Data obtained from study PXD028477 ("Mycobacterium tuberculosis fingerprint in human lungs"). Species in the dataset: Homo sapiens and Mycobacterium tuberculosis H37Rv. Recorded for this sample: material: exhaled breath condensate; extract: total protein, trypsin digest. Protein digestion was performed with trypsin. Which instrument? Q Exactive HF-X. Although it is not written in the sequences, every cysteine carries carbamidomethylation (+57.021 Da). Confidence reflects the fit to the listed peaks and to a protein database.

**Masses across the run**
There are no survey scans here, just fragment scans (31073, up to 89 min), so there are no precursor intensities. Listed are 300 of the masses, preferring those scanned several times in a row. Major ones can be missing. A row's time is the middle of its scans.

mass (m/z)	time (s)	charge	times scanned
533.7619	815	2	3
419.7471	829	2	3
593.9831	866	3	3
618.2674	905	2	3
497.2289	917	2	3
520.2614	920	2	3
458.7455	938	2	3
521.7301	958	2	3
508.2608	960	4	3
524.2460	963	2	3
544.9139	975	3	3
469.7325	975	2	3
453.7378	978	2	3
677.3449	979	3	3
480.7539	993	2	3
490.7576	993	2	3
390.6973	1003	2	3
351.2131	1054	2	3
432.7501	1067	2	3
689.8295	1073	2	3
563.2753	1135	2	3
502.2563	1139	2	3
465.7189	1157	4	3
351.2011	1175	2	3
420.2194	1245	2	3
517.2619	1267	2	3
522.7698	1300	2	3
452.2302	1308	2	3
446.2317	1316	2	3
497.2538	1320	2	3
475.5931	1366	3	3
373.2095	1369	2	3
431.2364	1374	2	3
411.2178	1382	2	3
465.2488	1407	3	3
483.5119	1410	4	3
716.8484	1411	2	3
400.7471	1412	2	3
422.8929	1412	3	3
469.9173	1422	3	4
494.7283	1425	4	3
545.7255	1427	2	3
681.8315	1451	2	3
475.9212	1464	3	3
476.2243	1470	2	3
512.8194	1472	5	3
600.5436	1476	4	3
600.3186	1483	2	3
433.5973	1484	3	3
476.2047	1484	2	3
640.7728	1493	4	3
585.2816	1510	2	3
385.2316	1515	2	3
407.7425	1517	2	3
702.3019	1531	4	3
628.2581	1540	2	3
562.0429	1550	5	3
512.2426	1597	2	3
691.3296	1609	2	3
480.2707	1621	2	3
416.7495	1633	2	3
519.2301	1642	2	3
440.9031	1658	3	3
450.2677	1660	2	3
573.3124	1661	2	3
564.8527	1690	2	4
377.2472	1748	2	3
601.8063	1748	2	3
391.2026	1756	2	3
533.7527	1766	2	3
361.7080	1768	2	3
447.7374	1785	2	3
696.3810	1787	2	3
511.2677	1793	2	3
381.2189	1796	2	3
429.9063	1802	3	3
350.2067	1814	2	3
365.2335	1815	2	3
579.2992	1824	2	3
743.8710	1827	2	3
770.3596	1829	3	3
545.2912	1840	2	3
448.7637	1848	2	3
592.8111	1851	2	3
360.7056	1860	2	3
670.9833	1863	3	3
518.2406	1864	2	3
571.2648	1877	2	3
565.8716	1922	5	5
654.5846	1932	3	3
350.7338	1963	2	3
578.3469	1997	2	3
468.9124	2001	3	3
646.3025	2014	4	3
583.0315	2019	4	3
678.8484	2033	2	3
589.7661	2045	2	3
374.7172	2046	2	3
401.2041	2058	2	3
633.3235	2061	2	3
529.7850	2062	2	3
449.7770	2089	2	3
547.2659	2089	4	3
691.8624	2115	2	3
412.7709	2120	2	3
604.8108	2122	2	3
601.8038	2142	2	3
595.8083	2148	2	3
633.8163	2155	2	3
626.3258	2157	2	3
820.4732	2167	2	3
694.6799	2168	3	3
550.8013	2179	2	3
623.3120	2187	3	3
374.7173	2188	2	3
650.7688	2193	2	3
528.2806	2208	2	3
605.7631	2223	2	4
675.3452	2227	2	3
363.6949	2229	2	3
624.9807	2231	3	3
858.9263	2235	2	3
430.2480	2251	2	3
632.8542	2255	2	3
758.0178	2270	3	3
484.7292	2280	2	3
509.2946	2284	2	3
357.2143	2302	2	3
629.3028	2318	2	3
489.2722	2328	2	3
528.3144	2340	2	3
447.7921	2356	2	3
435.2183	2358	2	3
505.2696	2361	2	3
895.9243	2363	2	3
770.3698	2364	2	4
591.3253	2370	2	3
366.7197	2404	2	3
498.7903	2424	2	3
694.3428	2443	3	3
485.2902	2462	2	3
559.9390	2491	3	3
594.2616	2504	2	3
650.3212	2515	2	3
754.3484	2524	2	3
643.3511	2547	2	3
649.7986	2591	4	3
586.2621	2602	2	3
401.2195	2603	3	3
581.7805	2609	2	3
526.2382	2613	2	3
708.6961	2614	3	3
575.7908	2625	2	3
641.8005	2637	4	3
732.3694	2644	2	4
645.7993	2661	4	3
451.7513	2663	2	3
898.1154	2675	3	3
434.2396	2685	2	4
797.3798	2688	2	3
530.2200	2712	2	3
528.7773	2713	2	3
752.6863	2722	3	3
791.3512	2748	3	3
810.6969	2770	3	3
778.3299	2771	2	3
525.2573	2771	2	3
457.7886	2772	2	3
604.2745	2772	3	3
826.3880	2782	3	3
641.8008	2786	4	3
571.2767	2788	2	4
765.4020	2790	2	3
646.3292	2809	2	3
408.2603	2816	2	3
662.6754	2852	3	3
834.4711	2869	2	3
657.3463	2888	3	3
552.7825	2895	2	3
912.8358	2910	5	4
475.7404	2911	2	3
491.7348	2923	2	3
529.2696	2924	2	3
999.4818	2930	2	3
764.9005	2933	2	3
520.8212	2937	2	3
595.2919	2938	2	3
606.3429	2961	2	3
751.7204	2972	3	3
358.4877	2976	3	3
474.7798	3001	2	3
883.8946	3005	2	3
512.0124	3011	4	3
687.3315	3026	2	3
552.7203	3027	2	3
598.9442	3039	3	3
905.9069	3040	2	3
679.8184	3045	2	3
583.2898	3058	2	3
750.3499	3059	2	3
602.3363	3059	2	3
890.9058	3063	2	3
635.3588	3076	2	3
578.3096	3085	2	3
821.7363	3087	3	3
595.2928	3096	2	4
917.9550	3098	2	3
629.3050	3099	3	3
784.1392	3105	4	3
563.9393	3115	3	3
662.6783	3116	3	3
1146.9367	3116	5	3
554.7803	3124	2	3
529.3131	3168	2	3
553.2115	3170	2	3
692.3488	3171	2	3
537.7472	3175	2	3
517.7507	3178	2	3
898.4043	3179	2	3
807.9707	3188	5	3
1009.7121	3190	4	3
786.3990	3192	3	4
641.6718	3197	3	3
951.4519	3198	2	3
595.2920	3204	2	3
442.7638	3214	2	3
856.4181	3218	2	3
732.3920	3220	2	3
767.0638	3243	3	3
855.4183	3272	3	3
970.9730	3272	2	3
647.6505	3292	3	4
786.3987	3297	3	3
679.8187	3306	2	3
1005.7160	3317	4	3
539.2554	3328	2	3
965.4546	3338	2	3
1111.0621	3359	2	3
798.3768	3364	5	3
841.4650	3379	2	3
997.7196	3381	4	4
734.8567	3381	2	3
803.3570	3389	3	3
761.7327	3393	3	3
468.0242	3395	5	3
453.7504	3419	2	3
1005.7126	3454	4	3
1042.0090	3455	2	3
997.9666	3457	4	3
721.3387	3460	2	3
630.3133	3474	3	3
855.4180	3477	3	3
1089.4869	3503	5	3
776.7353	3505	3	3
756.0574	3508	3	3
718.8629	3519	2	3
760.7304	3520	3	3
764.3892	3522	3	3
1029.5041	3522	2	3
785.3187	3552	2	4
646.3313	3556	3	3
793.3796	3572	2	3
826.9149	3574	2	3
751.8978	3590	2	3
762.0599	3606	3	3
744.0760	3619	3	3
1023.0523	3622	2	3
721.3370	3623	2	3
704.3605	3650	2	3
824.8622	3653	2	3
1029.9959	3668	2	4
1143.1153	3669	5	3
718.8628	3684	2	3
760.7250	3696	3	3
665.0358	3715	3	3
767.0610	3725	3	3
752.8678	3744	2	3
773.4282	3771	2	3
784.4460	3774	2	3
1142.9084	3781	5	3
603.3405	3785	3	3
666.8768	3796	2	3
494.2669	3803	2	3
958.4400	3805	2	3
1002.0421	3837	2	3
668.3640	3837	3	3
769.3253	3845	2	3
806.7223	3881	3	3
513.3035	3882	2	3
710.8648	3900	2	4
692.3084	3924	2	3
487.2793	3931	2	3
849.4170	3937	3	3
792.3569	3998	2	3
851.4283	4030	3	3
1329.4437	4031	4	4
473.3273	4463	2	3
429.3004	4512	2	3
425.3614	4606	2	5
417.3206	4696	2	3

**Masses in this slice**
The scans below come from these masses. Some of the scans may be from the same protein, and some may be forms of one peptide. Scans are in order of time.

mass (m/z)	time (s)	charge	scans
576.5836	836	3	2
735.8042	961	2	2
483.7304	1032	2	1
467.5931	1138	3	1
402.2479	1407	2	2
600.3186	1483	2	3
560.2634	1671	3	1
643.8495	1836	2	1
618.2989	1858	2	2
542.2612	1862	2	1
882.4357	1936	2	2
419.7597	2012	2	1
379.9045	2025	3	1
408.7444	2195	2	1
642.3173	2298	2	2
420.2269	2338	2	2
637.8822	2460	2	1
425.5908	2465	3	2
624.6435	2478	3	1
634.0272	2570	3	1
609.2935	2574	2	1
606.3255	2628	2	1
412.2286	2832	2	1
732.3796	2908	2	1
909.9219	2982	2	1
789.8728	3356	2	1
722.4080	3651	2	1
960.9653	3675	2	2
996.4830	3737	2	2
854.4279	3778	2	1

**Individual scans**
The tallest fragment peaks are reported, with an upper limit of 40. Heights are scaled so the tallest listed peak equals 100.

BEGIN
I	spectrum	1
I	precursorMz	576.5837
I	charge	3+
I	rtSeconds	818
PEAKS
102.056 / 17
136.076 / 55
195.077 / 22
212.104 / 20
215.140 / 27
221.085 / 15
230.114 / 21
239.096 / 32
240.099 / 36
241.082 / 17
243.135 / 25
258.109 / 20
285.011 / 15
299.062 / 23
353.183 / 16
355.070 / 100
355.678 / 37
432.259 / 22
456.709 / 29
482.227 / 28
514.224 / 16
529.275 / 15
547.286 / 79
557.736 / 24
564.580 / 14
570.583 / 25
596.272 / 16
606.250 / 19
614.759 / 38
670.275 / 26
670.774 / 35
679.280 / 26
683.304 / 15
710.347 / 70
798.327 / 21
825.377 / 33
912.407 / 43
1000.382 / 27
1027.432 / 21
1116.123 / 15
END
Interpreted peaks: imm(E) 102.056; imm(Y) 136.076; int(EI-CO) 215.140; a2 230.114; b2-H2O 240.099; b2-NH3 241.082; int(EI) 243.135; b2 258.109; b3-H2O 353.183; y5^2 355.678; y3 432.259; y7^2 456.709; b4-H2O 482.227; y8^2 514.224; y4-H2O 529.275; y4 547.286; y9^2 557.736; p-H2O^3 570.583; b5-H2O 596.272; y10-NH3^2 606.250; y10^2 614.759; y11-H2O^2 670.275; y11-NH3^2 670.774; y11^2 679.280; b6-H2O 683.304; y5 710.347; b7-H2O 798.327; y6 825.377; y7 912.407; b9-H2O 1000.382; y8 1027.432
Likeliest peptide: QEIENSDSDYDREK
Match confidence: 0.99

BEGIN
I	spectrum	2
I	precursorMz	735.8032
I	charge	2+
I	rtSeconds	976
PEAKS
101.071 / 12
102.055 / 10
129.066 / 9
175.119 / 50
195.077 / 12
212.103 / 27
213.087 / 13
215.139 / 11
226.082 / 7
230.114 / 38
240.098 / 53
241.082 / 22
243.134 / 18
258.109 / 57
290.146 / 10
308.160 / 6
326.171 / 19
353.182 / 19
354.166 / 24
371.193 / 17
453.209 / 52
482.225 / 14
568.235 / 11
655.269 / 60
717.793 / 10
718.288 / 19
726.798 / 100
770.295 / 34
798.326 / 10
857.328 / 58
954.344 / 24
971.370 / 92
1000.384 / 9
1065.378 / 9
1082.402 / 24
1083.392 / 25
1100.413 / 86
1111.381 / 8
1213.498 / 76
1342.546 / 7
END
Against scan 1, this peptide measures about 257.14 Da lighter. Shared peaks include scan 1's b2. Moved by the same mass: scan 1's y3 to 175.119 (y1 here), y4 to 290.146 (y2 here), y5 to 453.209 (y3 here), y6 to 568.235 (y4 here), y7 to 655.269 (y5 here).
Interpreted peaks: a1 101.071; imm(E) 102.055; y1 175.119; int(EI-CO) 215.139; a2 230.114; b2-H2O 240.098; b2-NH3 241.082; int(EI) 243.134; b2 258.109; y2 290.146; b3-H2O 353.182; b3-NH3 354.166; b3 371.193; y3 453.209; b4-H2O 482.225; y4 568.235; y5 655.269; p-H2O^2 726.798; y6 770.295; b7-H2O 798.326; y7 857.328; y8-NH3 954.344; y8 971.370; b9-H2O 1000.384; y9-H2O 1082.402; y9-NH3 1083.392; y9 1100.413; y10 1213.498; y11 1342.546
Likeliest peptide: QEIENSDSDYDR
Match confidence: 0.99

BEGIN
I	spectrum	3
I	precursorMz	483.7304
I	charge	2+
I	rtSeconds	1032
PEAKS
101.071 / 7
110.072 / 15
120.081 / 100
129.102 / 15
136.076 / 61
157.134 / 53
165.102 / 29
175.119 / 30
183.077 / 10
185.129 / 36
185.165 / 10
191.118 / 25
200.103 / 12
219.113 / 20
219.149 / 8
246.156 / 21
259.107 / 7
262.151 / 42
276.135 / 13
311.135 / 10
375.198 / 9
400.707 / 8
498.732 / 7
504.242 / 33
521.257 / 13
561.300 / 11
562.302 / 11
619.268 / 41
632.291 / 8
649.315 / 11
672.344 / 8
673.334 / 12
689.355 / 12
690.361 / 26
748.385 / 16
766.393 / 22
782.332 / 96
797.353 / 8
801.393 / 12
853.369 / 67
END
Interpreted peaks: imm(Y) 136.076; a2 157.134; y1 175.119; b2 185.129; y2 246.156; y3 375.198; y4 504.242; y5 619.268; y6 782.332; y7 853.369
Likeliest peptide: IAYDEEAR
Match confidence: 0.99

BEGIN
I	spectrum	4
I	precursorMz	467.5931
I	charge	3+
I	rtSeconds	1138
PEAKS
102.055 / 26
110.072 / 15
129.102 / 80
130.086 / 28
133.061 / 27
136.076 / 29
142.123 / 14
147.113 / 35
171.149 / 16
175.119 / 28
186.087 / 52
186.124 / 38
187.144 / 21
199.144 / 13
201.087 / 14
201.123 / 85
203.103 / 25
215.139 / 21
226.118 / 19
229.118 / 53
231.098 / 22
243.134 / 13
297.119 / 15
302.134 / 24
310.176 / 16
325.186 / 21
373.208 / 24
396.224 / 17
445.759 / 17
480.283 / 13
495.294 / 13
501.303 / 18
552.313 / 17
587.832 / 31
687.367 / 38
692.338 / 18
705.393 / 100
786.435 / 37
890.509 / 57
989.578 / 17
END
Interpreted peaks: imm(E) 102.055; y1-H2O 129.102; y1-NH3 130.086; y1 147.113; a2 187.144; b2 215.139; y3 373.208; y4 501.303; y6 687.367; y7 786.435
Likeliest peptide: LTTEAVVADKPEK
Match confidence: 0.99

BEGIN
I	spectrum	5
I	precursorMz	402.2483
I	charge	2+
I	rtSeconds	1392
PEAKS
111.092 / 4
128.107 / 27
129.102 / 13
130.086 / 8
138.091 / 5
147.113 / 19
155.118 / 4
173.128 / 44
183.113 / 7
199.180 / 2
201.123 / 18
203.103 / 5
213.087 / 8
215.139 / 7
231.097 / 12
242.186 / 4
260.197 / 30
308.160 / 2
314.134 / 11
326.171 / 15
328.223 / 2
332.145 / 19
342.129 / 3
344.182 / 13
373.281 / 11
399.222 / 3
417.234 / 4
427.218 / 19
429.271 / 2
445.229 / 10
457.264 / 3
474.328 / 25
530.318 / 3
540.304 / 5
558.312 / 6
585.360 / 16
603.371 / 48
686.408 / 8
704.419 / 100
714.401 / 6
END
Interpreted peaks: y1-H2O 129.102; y1-NH3 130.086; y1 147.113; a2 173.128; b2-H2O 183.113; b2 201.123; int(TE-CO) 203.103; int(TE-H2O) 213.087; int(TL) 215.139; int(TE) 231.097; y2-H2O 242.186; y2 260.197; int(TET-H2O) 314.134; int(ETL-H2O) 326.171; int(TLL) 328.223; int(TET) 332.145; int(ETL) 344.182; y3 373.281; int(TETL) 445.229; int(ETLL) 457.264; y4 474.328; y5-H2O 585.360; y5 603.371; y6-H2O 686.408; y6 704.419
Likeliest peptide: VTETLLK
Match confidence: 0.98

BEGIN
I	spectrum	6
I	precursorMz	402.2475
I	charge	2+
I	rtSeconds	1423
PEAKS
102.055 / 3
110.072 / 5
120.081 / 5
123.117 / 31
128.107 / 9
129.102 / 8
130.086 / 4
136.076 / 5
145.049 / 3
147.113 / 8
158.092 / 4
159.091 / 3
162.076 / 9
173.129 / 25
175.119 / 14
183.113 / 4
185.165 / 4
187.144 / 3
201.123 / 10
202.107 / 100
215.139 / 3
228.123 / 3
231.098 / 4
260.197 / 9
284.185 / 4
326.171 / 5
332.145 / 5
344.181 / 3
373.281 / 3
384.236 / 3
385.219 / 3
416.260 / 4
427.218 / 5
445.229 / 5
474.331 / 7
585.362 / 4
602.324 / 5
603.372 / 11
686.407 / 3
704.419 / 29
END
Same precursor as scan 5. The peaks in common include scan 5's b2, y1, y2, y3, y4, y5 and y6.
Interpreted peaks: imm(E) 102.055; y1-H2O 129.102; y1-NH3 130.086; y1 147.113; a2 173.129; b2-H2O 183.113; b2 201.123; y2 260.197; int(ETL-H2O) 326.171; int(TET) 332.145; int(ETL) 344.181; y3 373.281; int(TETL) 445.229; y4 474.331; y5-H2O 585.362; y5 603.372; y6-H2O 686.407; y6 704.419
Likeliest peptide: VTETLLK
Match confidence: 0.98

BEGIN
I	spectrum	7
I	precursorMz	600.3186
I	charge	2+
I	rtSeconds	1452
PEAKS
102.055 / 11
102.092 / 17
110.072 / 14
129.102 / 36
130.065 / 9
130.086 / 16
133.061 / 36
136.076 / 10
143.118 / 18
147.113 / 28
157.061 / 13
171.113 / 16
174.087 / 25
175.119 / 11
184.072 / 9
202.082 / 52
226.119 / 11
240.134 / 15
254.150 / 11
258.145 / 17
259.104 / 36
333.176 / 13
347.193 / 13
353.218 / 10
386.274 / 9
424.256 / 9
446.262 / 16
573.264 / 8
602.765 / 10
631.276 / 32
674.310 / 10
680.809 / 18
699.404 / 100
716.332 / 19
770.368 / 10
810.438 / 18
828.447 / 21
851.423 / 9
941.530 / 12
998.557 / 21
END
Interpreted peaks: imm(E) 102.055; y1-H2O 129.102; y1-NH3 130.086; int(GL-CO) 143.118; y1 147.113; int(GL) 171.113; a2 174.087; b2-H2O 184.072; b2 202.082; int(PGV) 254.150; y2-H2O 258.145; b3 259.104; y3 347.193; int(PGVV) 353.218; int(PGVVA) 424.256; y4 446.262; y7 699.404; y8-H2O 810.438; y8 828.447; y9 941.530; y10 998.557
Likeliest peptide: NSGLEPGVVAEK
Match confidence: 0.99

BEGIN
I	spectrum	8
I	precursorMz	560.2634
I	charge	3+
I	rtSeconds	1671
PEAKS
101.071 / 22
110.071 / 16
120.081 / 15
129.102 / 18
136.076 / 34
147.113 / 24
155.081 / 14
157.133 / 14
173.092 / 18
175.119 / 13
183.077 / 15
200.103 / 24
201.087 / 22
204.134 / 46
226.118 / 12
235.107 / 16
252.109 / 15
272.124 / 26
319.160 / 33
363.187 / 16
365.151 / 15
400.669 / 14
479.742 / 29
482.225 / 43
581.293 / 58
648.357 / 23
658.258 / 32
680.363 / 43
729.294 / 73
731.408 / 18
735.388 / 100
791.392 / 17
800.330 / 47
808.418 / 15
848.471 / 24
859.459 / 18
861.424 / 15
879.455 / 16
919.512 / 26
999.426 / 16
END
Interpreted peaks: imm(Q) 101.071; imm(H) 110.071; imm(F) 120.081; y1-H2O 129.102; imm(Y) 136.076; y1 147.113; int(AQ) 200.103; y2 204.134; int(FS) 235.107; b2 252.109; y3 319.160; b7^2 365.151; b8^2 400.669; y4 482.225; y5 581.293; b6 658.258; y6 680.363; b7 729.294; y7-NH3 791.392; b8 800.330; y7 808.418; y8 879.455; b10 999.426
Likeliest peptide: HNFSDGAAAQVVYDGK
Match confidence: 0.99

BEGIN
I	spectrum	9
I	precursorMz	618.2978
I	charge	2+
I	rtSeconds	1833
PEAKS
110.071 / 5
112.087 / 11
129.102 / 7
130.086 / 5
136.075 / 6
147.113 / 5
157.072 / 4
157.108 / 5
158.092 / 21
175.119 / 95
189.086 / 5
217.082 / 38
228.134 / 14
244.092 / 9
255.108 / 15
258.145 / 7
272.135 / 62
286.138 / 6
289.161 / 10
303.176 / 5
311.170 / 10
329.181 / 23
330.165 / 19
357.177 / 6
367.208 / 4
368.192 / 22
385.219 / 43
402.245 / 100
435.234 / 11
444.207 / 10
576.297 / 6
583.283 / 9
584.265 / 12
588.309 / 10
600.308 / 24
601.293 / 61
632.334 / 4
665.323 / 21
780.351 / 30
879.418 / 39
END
Interpreted peaks: imm(R-NH3) 112.087; imm(Y) 136.075; y1-H2O 157.108; y1-NH3 158.092; y1 175.119; b3 244.092; int(N[+0.9840]GI) 286.138; a4 329.181; b4 357.177; y3 435.234; y5 665.323; y6 780.351; y7 879.418
Likeliest peptide: AN[+0.9840]GIVDTEPYR
Match confidence: 0.98

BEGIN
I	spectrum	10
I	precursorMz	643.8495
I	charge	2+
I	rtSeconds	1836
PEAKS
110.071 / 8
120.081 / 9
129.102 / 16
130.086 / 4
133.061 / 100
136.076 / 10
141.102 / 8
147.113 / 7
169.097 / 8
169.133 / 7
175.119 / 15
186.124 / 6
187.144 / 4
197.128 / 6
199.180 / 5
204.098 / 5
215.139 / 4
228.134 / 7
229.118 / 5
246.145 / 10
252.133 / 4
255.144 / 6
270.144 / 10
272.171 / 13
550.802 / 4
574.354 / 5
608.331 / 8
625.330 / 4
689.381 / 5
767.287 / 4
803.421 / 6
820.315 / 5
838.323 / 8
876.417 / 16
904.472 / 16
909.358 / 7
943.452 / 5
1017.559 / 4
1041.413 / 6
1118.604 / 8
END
Interpreted peaks: y1-H2O 129.102; y1-NH3 130.086; a2 141.102; y1 147.113; b2 169.097; b3-H2O 252.133; b3 270.144; y11-H2O^2 550.802; y6 574.354; y12^2 608.331; y7 689.381; y8 803.421; y9 904.472; y10 1017.559; y11 1118.604
Likeliest peptide: APTITNDGVSIAK
Match confidence: 0.99

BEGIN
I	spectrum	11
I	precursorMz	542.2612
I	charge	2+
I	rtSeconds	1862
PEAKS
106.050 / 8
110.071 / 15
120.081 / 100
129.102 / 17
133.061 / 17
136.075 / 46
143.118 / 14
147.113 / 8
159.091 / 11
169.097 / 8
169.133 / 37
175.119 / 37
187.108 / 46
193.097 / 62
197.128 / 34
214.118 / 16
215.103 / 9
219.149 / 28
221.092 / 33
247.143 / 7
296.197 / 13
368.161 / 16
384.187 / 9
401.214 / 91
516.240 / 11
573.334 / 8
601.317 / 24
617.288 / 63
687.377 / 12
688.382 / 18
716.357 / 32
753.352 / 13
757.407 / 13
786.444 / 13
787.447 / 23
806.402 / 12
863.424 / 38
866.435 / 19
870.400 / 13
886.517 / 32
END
Interpreted peaks: imm(F) 120.081; imm(Y) 136.075; y1 175.119; a2 193.097; int(FV-CO) 219.149; b2 221.092; int(FV) 247.143; b3 368.161; y3-NH3 384.187; y3 401.214; y4 516.240; y5 617.288; y6 716.357; y7 863.424
Likeliest peptide: GYFVTDPER
Match confidence: 0.99

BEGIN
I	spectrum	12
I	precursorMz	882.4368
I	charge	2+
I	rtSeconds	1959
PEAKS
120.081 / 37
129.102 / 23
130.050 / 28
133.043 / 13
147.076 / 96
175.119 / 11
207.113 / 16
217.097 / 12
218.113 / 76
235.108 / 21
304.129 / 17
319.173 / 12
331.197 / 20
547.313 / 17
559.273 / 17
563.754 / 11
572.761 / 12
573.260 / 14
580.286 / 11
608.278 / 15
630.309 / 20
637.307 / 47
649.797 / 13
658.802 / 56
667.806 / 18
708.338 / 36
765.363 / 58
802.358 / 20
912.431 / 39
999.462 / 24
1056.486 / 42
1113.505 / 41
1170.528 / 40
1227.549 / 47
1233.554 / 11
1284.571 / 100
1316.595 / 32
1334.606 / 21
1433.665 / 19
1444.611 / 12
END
Interpreted peaks: y1-NH3 130.050; y1 147.076; y2 218.113; y3 331.197; b5 559.273; b12-H2O^2 572.761; b12-H2O^2 M+1 573.260; b13-H2O^2 608.278; b6 630.309; b14-H2O^2 658.802; b14^2 667.806; b15-H2O^2 708.338; b16-NH3^2 765.363; b8 802.358; b13 1233.554; b14-H2O 1316.595; b14 1334.606; b15 1433.665
Likeliest peptide: KTDDVAGDGTTTATVLAQ
Match confidence: 0.90

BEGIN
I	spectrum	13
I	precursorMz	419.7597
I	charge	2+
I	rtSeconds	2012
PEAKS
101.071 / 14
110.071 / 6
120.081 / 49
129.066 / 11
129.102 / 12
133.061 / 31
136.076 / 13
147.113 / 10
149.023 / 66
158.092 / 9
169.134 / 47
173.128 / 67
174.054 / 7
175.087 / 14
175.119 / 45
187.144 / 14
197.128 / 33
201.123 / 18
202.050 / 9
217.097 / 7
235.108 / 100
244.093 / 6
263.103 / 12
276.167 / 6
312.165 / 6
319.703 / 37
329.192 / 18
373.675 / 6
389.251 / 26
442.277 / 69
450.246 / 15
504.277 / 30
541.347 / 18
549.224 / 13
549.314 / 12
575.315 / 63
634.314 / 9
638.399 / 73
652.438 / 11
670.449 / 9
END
Interpreted peaks: y1-NH3 158.092; a2 173.128; y1 175.119; b2 201.123; y3-NH3 312.165; y6^2 319.703; y3 329.192; y4 442.277; y5 541.347; y6 638.399
Likeliest peptide: SLPVIGPR
Match confidence: 0.99

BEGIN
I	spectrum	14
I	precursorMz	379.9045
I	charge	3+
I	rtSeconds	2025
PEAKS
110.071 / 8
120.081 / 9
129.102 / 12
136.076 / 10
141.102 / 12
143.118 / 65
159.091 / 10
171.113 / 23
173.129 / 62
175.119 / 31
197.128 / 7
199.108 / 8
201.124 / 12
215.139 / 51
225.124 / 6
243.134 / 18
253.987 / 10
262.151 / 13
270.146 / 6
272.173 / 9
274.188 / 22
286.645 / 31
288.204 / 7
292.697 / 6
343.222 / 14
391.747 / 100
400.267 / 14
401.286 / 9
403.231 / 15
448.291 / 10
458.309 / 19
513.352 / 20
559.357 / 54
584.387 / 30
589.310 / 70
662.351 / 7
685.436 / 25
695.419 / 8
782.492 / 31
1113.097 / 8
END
Interpreted peaks: int(PT-CO) 171.113; y1 175.119; int(PT) 199.108; a2 215.139; b2-H2O 225.124; b2 243.134; int(PTA) 270.146; y2 272.173; y5^2 292.697; y6^2 343.222; y7^2 391.747; y3 400.267; y8^2 448.291; y4 513.352; y5 584.387; y6 685.436; y7 782.492
Likeliest peptide: LEIPTAIKPR
Match confidence: 0.99

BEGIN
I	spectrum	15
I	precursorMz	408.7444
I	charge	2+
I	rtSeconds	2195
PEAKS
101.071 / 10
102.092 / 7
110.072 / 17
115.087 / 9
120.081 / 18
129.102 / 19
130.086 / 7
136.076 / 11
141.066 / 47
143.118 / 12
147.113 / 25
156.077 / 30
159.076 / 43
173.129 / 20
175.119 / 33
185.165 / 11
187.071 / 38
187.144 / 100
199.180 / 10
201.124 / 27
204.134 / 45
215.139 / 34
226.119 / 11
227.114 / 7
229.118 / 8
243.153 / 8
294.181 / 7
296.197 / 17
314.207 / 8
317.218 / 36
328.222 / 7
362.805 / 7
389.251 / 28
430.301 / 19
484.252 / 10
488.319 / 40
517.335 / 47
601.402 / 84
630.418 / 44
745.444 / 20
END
Interpreted peaks: y1-H2O 129.102; y1-NH3 130.086; y1 147.113; a2 159.076; b2 187.071; y2 204.134; int(LSL-H2O) 296.197; int(LSL) 314.207; y3 317.218; y4 430.301; y5 517.335; y6 630.418; y7 745.444
Likeliest peptide: ADLSLLGK
Match confidence: 0.99

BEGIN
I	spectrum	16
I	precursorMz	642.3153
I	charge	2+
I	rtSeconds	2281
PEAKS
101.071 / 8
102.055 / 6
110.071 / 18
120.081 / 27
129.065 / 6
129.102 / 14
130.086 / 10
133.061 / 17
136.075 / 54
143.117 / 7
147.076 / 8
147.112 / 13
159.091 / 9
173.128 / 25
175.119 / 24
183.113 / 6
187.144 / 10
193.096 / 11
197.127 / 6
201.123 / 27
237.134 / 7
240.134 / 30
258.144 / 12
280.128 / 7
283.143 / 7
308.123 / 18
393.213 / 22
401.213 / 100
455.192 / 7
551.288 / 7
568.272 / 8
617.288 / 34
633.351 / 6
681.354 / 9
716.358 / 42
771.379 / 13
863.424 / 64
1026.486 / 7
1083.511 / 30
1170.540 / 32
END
Relative to scan 11, this peptide measures about 200.11 Da heavier. Recurring here: scan 11's y1, y3, y5, y6 and y7. Moved by the same mass: that scan's b3 to 568.272 (b5 here).
Interpreted peaks: imm(E) 102.055; imm(F) 120.081; imm(Y) 136.075; a2 173.128; y1 175.119; b2-H2O 183.113; b2 201.123; b3-H2O 240.134; b3 258.144; int(SGY) 308.123; y3 401.213; int(SGYF) 455.192; b5 568.272; y5 617.288; y6 716.358; y7 863.424; y8 1026.486; y9 1083.511; y10 1170.540
Likeliest peptide: ISGYFVTDPER
Match confidence: 0.99

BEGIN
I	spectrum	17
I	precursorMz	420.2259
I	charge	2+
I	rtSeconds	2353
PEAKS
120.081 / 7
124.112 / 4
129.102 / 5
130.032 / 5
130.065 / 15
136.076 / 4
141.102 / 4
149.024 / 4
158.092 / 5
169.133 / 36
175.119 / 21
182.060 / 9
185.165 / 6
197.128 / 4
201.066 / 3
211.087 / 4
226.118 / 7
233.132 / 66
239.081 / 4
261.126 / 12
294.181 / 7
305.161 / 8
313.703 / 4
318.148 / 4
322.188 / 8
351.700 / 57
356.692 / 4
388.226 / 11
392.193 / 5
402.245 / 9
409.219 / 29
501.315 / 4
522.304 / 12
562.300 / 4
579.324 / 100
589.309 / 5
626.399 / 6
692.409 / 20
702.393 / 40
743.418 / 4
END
Interpreted peaks: imm(F) 120.081; y1-NH3 158.092; y1 175.119; b2-CH4SO 197.128; a2 233.132; b2 261.126; y2-NH3 305.161; b3 318.148; y2 322.188; p-CH4SO^2 388.226; y3-NH3 392.193; y3 409.219; y4 522.304; y5-NH3 562.300; y5 579.324; y6 692.409
Likeliest peptide: M[+15.9949]LGLSFR
Match confidence: 0.99

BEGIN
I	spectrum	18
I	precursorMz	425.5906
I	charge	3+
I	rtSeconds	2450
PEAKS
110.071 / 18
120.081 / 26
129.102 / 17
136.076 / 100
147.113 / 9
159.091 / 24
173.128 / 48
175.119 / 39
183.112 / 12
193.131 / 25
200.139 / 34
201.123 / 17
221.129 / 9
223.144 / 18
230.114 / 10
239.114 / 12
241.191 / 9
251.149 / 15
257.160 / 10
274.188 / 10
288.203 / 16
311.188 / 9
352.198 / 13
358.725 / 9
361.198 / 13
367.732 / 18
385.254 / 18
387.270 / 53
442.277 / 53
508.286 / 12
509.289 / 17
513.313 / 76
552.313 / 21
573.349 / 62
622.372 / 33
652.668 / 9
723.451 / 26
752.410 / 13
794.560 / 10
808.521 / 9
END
Interpreted peaks: imm(H) 110.071; a2 173.128; y1 175.119; b2-H2O 183.112; y3^2 193.131; b2 201.123; y5^2 257.160; y2 288.203; int(LHT) 352.198; y3 385.254; y4 442.277; y5 513.313; b5 552.313; y7 723.451
Likeliest peptide: SLLHTPLAGPLR
Match confidence: 0.99

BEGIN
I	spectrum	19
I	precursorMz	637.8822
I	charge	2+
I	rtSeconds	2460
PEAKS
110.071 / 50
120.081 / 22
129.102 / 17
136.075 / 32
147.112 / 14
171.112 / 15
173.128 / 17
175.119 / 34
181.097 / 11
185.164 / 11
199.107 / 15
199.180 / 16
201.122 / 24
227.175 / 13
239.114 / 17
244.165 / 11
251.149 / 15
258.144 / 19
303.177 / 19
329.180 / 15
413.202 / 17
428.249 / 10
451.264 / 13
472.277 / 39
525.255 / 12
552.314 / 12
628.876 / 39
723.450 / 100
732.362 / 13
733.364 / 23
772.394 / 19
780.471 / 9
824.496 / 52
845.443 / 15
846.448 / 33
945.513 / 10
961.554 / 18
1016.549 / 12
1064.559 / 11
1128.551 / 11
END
Same neutral mass as scan 18, in a different charge state and at about the same time. Recurring here: scan 18's b2, b5, y1 and y7.
Interpreted peaks: imm(H) 110.071; int(TP-CO) 171.112; a2 173.128; y1 175.119; int(TP-H2O) 181.097; int(TP) 199.107; int(LL-CO) 199.180; b2 201.122; int(LL) 227.175; int(HT) 239.114; int(LH) 251.149; b4 451.264; y9-H2O^2 472.277; b5 552.314; p-H2O^2 628.876; y7 723.450; y8 824.496; y9 961.554
Likeliest peptide: SLLHTPLAGPLR
Match confidence: 0.90
Likely also present: SGLAVLSQVDGAR (2+), giving b3 258.144; y3 303.177; b4 329.180; b5 428.249; y7 732.362; y8 845.443

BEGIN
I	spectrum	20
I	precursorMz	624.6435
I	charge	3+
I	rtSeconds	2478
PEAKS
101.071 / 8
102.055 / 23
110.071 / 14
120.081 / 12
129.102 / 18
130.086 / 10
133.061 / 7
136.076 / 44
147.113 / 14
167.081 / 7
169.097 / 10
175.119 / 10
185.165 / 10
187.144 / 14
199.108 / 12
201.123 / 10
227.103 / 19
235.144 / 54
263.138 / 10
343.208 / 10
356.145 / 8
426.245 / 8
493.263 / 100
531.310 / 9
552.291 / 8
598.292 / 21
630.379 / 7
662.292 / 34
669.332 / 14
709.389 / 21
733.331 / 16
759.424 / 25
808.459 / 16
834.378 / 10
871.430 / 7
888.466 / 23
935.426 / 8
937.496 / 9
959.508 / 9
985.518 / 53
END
Interpreted peaks: imm(E) 102.055; b2 169.097; y1 175.119; y3 343.208; y4-CH4SO 426.245; y6-CH4SO 598.292; y6 662.292; y7-CH4SO 669.332; b8 709.389; y7 733.331; b9 808.459; y8 834.378; y9-CH4SO 871.430; y9 935.426; b10 937.496
Likeliest peptide: APIGLGEAVETTAGDM[+15.9949]PAR
Match confidence: 0.99

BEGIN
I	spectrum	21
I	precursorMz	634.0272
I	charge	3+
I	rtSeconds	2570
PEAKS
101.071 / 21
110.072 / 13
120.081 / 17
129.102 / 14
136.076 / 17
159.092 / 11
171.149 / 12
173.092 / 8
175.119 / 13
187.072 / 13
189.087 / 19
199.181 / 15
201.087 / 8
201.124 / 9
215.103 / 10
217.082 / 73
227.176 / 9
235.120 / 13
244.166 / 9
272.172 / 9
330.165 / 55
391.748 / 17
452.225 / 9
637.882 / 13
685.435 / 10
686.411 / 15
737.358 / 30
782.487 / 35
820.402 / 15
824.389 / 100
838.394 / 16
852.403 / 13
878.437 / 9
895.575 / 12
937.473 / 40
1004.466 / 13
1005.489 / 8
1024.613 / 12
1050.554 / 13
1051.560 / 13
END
Compared with scan 14, this peptide measures about 762.37 Da heavier. Shared peaks include that scan's y1, y2, y6, y7 and y7^2. Shifted by that mass: that scan's b2 to 1005.489 (b9 here).
Interpreted peaks: imm(Q) 101.071; imm(H) 110.072; y1 175.119; b2 187.072; y2 272.172; y7^2 391.748; y11^2 637.882; y6 685.435; y12^2 686.411; y7 782.487; y8 895.575; b9 1005.489; y9 1024.613
Likeliest peptide: ADQLTPHLEIPTAIKPR
Match confidence: 0.99

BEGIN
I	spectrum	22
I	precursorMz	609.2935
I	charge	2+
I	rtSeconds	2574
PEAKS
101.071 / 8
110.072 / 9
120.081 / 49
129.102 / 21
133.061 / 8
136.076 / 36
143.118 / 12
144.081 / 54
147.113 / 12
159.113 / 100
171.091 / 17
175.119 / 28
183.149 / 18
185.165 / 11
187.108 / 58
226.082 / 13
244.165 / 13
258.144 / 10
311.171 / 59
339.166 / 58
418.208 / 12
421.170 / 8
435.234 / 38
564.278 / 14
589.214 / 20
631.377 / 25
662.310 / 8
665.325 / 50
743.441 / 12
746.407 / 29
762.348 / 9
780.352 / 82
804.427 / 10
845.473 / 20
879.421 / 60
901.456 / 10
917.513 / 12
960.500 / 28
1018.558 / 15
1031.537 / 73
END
Against scan 9, this peptide measures about 18.01 Da lighter. Shared peaks include scan 9's y1, y3, y5, y6 and y7. Shifted by that mass: scan 9's b3 to 226.082, b4 to 339.166.
Interpreted peaks: imm(Y) 136.076; y1 175.119; b3 226.082; a4 311.171; b4 339.166; y3-NH3 418.208; y3 435.234; y4 564.278; y5 665.325; y6-H2O 762.348; y6 780.352; y7 879.421
Likeliest peptide: AN[-17.0265]GIVDTEPYR
Match confidence: 0.70

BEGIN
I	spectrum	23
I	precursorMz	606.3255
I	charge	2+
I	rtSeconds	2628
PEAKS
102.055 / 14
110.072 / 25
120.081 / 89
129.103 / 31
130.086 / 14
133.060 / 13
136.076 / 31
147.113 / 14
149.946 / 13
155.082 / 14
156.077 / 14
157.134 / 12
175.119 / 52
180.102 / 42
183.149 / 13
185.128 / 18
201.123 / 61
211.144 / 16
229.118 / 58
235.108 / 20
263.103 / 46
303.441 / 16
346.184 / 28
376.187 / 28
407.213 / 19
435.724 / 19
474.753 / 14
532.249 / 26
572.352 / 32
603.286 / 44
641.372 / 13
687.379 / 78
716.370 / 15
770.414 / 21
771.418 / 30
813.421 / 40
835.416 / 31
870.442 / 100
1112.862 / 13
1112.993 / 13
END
Interpreted peaks: y1 175.119; a2 201.123; b2 229.118; y3 346.184; y8^2 407.213; y9^2 435.724; y5 532.249; y6 603.286; y7 716.370; y8 813.421; y9 870.442
Likeliest peptide: DLIGPLAADGNR
Match confidence: 0.99

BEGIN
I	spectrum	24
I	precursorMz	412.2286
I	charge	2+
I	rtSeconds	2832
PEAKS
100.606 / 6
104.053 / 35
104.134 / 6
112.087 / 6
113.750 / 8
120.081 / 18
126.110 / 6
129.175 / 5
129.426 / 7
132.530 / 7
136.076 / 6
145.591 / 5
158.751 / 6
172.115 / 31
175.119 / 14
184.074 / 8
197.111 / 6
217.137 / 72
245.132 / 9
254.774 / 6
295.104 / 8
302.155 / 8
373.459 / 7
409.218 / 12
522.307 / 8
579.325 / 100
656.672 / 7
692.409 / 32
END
Against scan 17, the neutral mass is about 15.99 Da lighter. Shared peaks include that scan's y1, y3, y4, y5 and y6. Moved by the same mass: that scan's b2 to 245.132, b3 to 302.155.
Interpreted peaks: imm(M) 104.053; imm(R-NH3) 112.087; imm(F) 120.081; y1 175.119; a2 217.137; b2 245.132; b3 302.155; y3 409.218; y4 522.307; y5 579.325; y6 692.409
Likeliest peptide: MLGLSFR
Match confidence: 0.95

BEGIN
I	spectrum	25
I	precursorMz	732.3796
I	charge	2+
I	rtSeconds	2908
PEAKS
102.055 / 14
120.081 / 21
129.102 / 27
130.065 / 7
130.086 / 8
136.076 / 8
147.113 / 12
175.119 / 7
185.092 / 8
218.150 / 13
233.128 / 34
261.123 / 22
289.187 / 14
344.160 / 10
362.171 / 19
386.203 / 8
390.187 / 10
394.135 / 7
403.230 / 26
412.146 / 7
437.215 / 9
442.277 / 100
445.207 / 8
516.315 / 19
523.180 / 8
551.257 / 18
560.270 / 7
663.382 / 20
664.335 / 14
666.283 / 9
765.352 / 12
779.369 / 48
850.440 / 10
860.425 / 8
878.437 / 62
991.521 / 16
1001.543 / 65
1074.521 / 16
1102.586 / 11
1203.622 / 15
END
Interpreted peaks: imm(F) 120.081; imm(Y) 136.076; y1 175.119; a2 233.128; b2 261.123; b3-H2O 344.160; b3 362.171; y4 442.277; b4-H2O 445.207; b5 560.270; y9 1001.543; y10 1102.586
Likeliest peptide: PYTTPFVTDPGLR
Match confidence: 0.99

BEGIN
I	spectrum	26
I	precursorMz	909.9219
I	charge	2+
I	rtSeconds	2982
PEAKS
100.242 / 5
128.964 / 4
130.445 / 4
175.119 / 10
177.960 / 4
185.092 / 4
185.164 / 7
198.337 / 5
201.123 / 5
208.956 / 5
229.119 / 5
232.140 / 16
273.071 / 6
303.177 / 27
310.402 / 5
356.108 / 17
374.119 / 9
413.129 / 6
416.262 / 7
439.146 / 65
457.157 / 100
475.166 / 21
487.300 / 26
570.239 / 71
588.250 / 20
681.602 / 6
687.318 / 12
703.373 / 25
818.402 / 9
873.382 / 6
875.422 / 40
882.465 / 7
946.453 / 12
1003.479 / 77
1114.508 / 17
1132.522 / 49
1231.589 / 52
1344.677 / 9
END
Interpreted peaks: y1 175.119; int(VE-CO) 201.123; int(VE) 229.119; y2 232.140; b2 273.071; y3 303.177; b3-H2O 356.108; b3 374.119; y4 416.262; b4-H2O 457.157; b4 475.166; y5 487.300; b5-H2O 570.239; b5 588.250; b6 687.318; y7 703.373; y8 818.402; b8 873.382; y9 875.422; y10 946.453; y11 1003.479; y12-H2O 1114.508; y12 1132.522; y13 1231.589; y14 1344.677
Likeliest peptide: [+27.9949]-DETTIVEGAGDTDAIAGR
Match confidence: 0.90

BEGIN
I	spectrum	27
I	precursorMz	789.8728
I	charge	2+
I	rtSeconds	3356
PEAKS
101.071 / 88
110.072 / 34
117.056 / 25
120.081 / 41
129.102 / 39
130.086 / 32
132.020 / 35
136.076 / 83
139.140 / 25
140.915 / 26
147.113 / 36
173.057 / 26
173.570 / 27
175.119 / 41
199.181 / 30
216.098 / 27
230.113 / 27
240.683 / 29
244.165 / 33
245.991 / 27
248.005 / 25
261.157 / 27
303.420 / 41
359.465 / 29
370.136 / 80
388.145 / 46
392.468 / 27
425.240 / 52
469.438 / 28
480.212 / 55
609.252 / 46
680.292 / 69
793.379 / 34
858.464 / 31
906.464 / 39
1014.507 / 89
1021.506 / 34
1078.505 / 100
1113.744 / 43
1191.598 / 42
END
Interpreted peaks: imm(Q) 101.071; y1-H2O 129.102; y1-NH3 130.086; y1 147.113; b2 173.057; b4-H2O 370.136; b4 388.145; y4 480.212; y5 609.252; y6 680.292; y7 793.379; y8 906.464; y10-CH4SO 1014.507; y9 1021.506; y10 1078.505; y11 1191.598
Likeliest peptide: GDQSIGDLIAEAM[+15.9949]DK
Match confidence: 0.99

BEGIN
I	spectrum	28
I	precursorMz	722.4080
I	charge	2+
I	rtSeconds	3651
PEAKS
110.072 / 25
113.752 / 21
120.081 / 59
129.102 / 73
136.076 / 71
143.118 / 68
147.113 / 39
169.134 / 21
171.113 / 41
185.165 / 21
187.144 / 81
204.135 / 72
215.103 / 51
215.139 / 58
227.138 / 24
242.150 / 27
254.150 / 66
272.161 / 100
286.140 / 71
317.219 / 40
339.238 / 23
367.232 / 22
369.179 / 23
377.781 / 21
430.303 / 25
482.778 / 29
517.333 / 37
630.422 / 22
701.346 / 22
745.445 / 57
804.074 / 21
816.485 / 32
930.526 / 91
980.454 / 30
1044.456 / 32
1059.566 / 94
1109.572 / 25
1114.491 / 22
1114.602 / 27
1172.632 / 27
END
Compared with scan 15, the neutral mass is about 627.33 Da heavier. Shared peaks include that scan's y1, y2, y3, y4, y5, y6 and y7.
Interpreted peaks: y1-H2O 129.102; a2 143.118; y1 147.113; b2 171.113; int(LT-CO) 187.144; y2 204.135; int(LT) 215.139; b3-H2O 254.150; b3 272.161; y3 317.219; b4-H2O 367.232; y4 430.303; y5 517.333; y6 630.422; y7 745.445; y8 816.485; y9 930.526; y10 1059.566
Likeliest peptide: GLTLENADLSLLGK
Match confidence: 0.99

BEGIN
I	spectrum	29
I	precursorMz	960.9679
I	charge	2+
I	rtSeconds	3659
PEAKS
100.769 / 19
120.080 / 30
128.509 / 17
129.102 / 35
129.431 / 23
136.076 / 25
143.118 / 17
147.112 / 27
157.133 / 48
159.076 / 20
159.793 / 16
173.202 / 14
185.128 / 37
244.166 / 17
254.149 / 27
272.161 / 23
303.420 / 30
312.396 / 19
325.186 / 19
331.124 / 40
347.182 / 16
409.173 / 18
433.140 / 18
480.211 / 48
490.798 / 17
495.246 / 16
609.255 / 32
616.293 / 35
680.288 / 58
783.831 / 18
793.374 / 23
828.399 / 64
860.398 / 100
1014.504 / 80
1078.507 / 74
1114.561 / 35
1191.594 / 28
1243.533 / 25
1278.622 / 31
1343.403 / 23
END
Compared with scan 27, the neutral mass is about 342.19 Da heavier. The peaks in common include that scan's y1, y4, y5, y6, y7, y10 and y11.
Interpreted peaks: y1-H2O 129.102; y1 147.112; a2 157.133; int(SA) 159.076; b2 185.128; a3 244.166; b3-H2O 254.149; b3 272.161; b4-H2O 325.186; int(DQS) 331.124; y3 409.173; y4 480.211; y5 609.255; y6-CH4SO 616.293; y6 680.288; y7 793.374; y17-NH3^2 860.398; y10-CH4SO 1014.504; y10 1078.507; y11 1191.594; y12 1278.622
Likeliest peptide: AISAGDQSIGDLIAEAM[+15.9949]DK
Match confidence: 0.99

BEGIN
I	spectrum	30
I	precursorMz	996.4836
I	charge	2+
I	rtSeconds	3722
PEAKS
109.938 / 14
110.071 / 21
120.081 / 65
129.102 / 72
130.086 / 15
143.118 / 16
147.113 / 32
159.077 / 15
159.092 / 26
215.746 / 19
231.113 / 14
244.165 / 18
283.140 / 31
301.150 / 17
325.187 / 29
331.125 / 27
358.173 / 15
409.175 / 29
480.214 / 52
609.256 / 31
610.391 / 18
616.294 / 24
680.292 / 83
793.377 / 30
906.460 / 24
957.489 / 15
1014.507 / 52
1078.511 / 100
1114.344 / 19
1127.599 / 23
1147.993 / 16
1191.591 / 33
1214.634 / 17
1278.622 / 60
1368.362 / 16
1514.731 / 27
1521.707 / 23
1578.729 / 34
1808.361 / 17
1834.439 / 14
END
Relative to scan 29, the neutral mass is about 71.03 Da heavier. Shared peaks include that scan's y3, y4, y5, y6, y7, y10, y11 and y12.
Interpreted peaks: y1-H2O 129.102; y1-NH3 130.086; y1 147.113; int(SA) 159.077; b4-H2O 325.187; int(DQS) 331.125; y3 409.175; y4 480.214; y5 609.256; y6-CH4SO 616.294; y6 680.292; y7 793.377; y8 906.460; y9-CH4SO 957.489; y10-CH4SO 1014.507; y10 1078.511; y11-CH4SO 1127.599; y11 1191.591; y12-CH4SO 1214.634; y12 1278.622; y15-CH4SO 1514.731; y14 1521.707; y15 1578.729
Likeliest peptide: AAISAGDQSIGDLIAEAM[+15.9949]DK
Match confidence: 0.99

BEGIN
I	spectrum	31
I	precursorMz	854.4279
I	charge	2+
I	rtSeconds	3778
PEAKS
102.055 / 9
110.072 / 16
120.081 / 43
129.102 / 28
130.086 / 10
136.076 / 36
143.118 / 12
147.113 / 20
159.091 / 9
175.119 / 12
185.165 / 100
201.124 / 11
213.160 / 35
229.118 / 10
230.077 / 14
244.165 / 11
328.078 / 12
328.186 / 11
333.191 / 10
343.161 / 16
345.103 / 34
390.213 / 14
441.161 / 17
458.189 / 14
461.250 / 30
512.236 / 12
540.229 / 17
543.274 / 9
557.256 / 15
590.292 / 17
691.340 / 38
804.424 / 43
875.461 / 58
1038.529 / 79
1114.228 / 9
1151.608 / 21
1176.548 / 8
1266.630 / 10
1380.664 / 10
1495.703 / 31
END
Interpreted peaks: imm(E) 102.055; y1-H2O 129.102; y1-NH3 130.086; imm(Y) 136.076; y1 147.113; imm(W) 159.091; a2 185.165; int(ID-CO) 201.124; b2 213.160; int(ID) 229.118; int(DN) 230.077; b3 328.186; y2 333.191; int(IDN) 343.161; int(DND) 345.103; y3 390.213; int(IDND) 458.189; y4 461.250; b5-NH3 540.229; b5 557.256; y5 590.292; y6 691.340; y7 804.424; y8 875.461; y9 1038.529; y10 1151.608; y11 1266.630; y13 1495.703
Likeliest peptide: VIDNDLYALTEAGWK
Match confidence: 0.90

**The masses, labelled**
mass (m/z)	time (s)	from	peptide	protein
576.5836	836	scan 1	QEIENSDSDYDREK	groEL2
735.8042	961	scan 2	QEIENSDSDYDR	groEL2
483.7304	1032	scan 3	IAYDEEAR	groEL2
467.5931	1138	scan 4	LTTEAVVADKPEK	groEL2
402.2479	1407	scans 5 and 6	VTETLLK	groEL2 (or a close relative)
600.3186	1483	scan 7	NSGLEPGVVAEK	groEL2
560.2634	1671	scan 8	HNFSDGAAAQVVYDGK	Conserved protein (O53777)
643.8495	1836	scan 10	APTITNDGVSIAK	groEL2
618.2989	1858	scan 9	AN[+0.9840]GIVDTEPYR	serC
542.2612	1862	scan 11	GYFVTDPER	groEL2
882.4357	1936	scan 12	KTDDVAGDGTTTATVLAQ	groEL2
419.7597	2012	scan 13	SLPVIGPR	ephF
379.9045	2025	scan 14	LEIPTAIKPR	serC
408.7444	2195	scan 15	ADLSLLGK	groEL2
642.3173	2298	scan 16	ISGYFVTDPER	groEL2
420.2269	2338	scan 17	M[+15.9949]LGLSFR	Conserved protein (O53777)
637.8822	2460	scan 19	SLLHTPLAGPLR	Conserved protein (O53777)
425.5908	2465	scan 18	SLLHTPLAGPLR	Conserved protein (O53777)
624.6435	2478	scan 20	APIGLGEAVETTAGDM[+15.9949]PAR	Rv1899c (or a close relative)
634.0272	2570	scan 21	ADQLTPHLEIPTAIKPR	serC
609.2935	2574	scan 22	AN[-17.0265]GIVDTEPYR (uncertain)	serC, if the peptide is right
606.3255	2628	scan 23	DLIGPLAADGNR	ephF
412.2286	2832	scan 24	MLGLSFR	Conserved protein (O53777)
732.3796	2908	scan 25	PYTTPFVTDPGLR	serC
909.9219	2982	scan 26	[+27.9949]-DETTIVEGAGDTDAIAGR	groEL2
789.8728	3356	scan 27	GDQSIGDLIAEAM[+15.9949]DK	groEL2
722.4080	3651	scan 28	GLTLENADLSLLGK	groEL2
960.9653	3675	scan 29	AISAGDQSIGDLIAEAM[+15.9949]DK	groEL2
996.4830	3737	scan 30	AAISAGDQSIGDLIAEAM[+15.9949]DK	groEL2
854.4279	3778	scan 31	VIDNDLYALTEAGWK	Conserved protein (O53777)

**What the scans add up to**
- Scans 1, 2, 3, 4, 5, 6, 7, 10, 11, 12, 15, 16, 26, 27, 28, 29 and 30: 16 peptides of Chaperonin GroEL 2 (groEL2, P9WPE7, Mycobacterium tuberculosis). These scans cover residues 5-12, 45-57, 79-96, 126-132, 147-166, 198-208, 304-317, 326-343, 349-362, 454-465 and 512-524 of its 540 residues. 1 of the peptides could also come from a close relative.
- Scans 8, 17, 18, 19, 24 and 31: 4 peptides of Conserved protein (Rv0580c, O53777, Mycobacterium tuberculosis). These scans cover residues 27-38, 63-93 and 127-133 of its 163 residues.
- Scans 9, 14, 21 and 25: 4 peptides of Phosphoserine aminotransferase (serC, P9WQ73, Mycobacterium tuberculosis). These scans cover residues 2-18, 296-308 and 332-342 of its 376 residues. Scan 22 may belong here too.
- Scans 13 and 23: 2 peptides of Possible epoxide hydrolase EphF (Epoxide hydratase) (Arene-oxide hydratase) (ephF, P96811, Mycobacterium tuberculosis). These scans cover residues 51-62 and 158-165 of its 300 residues.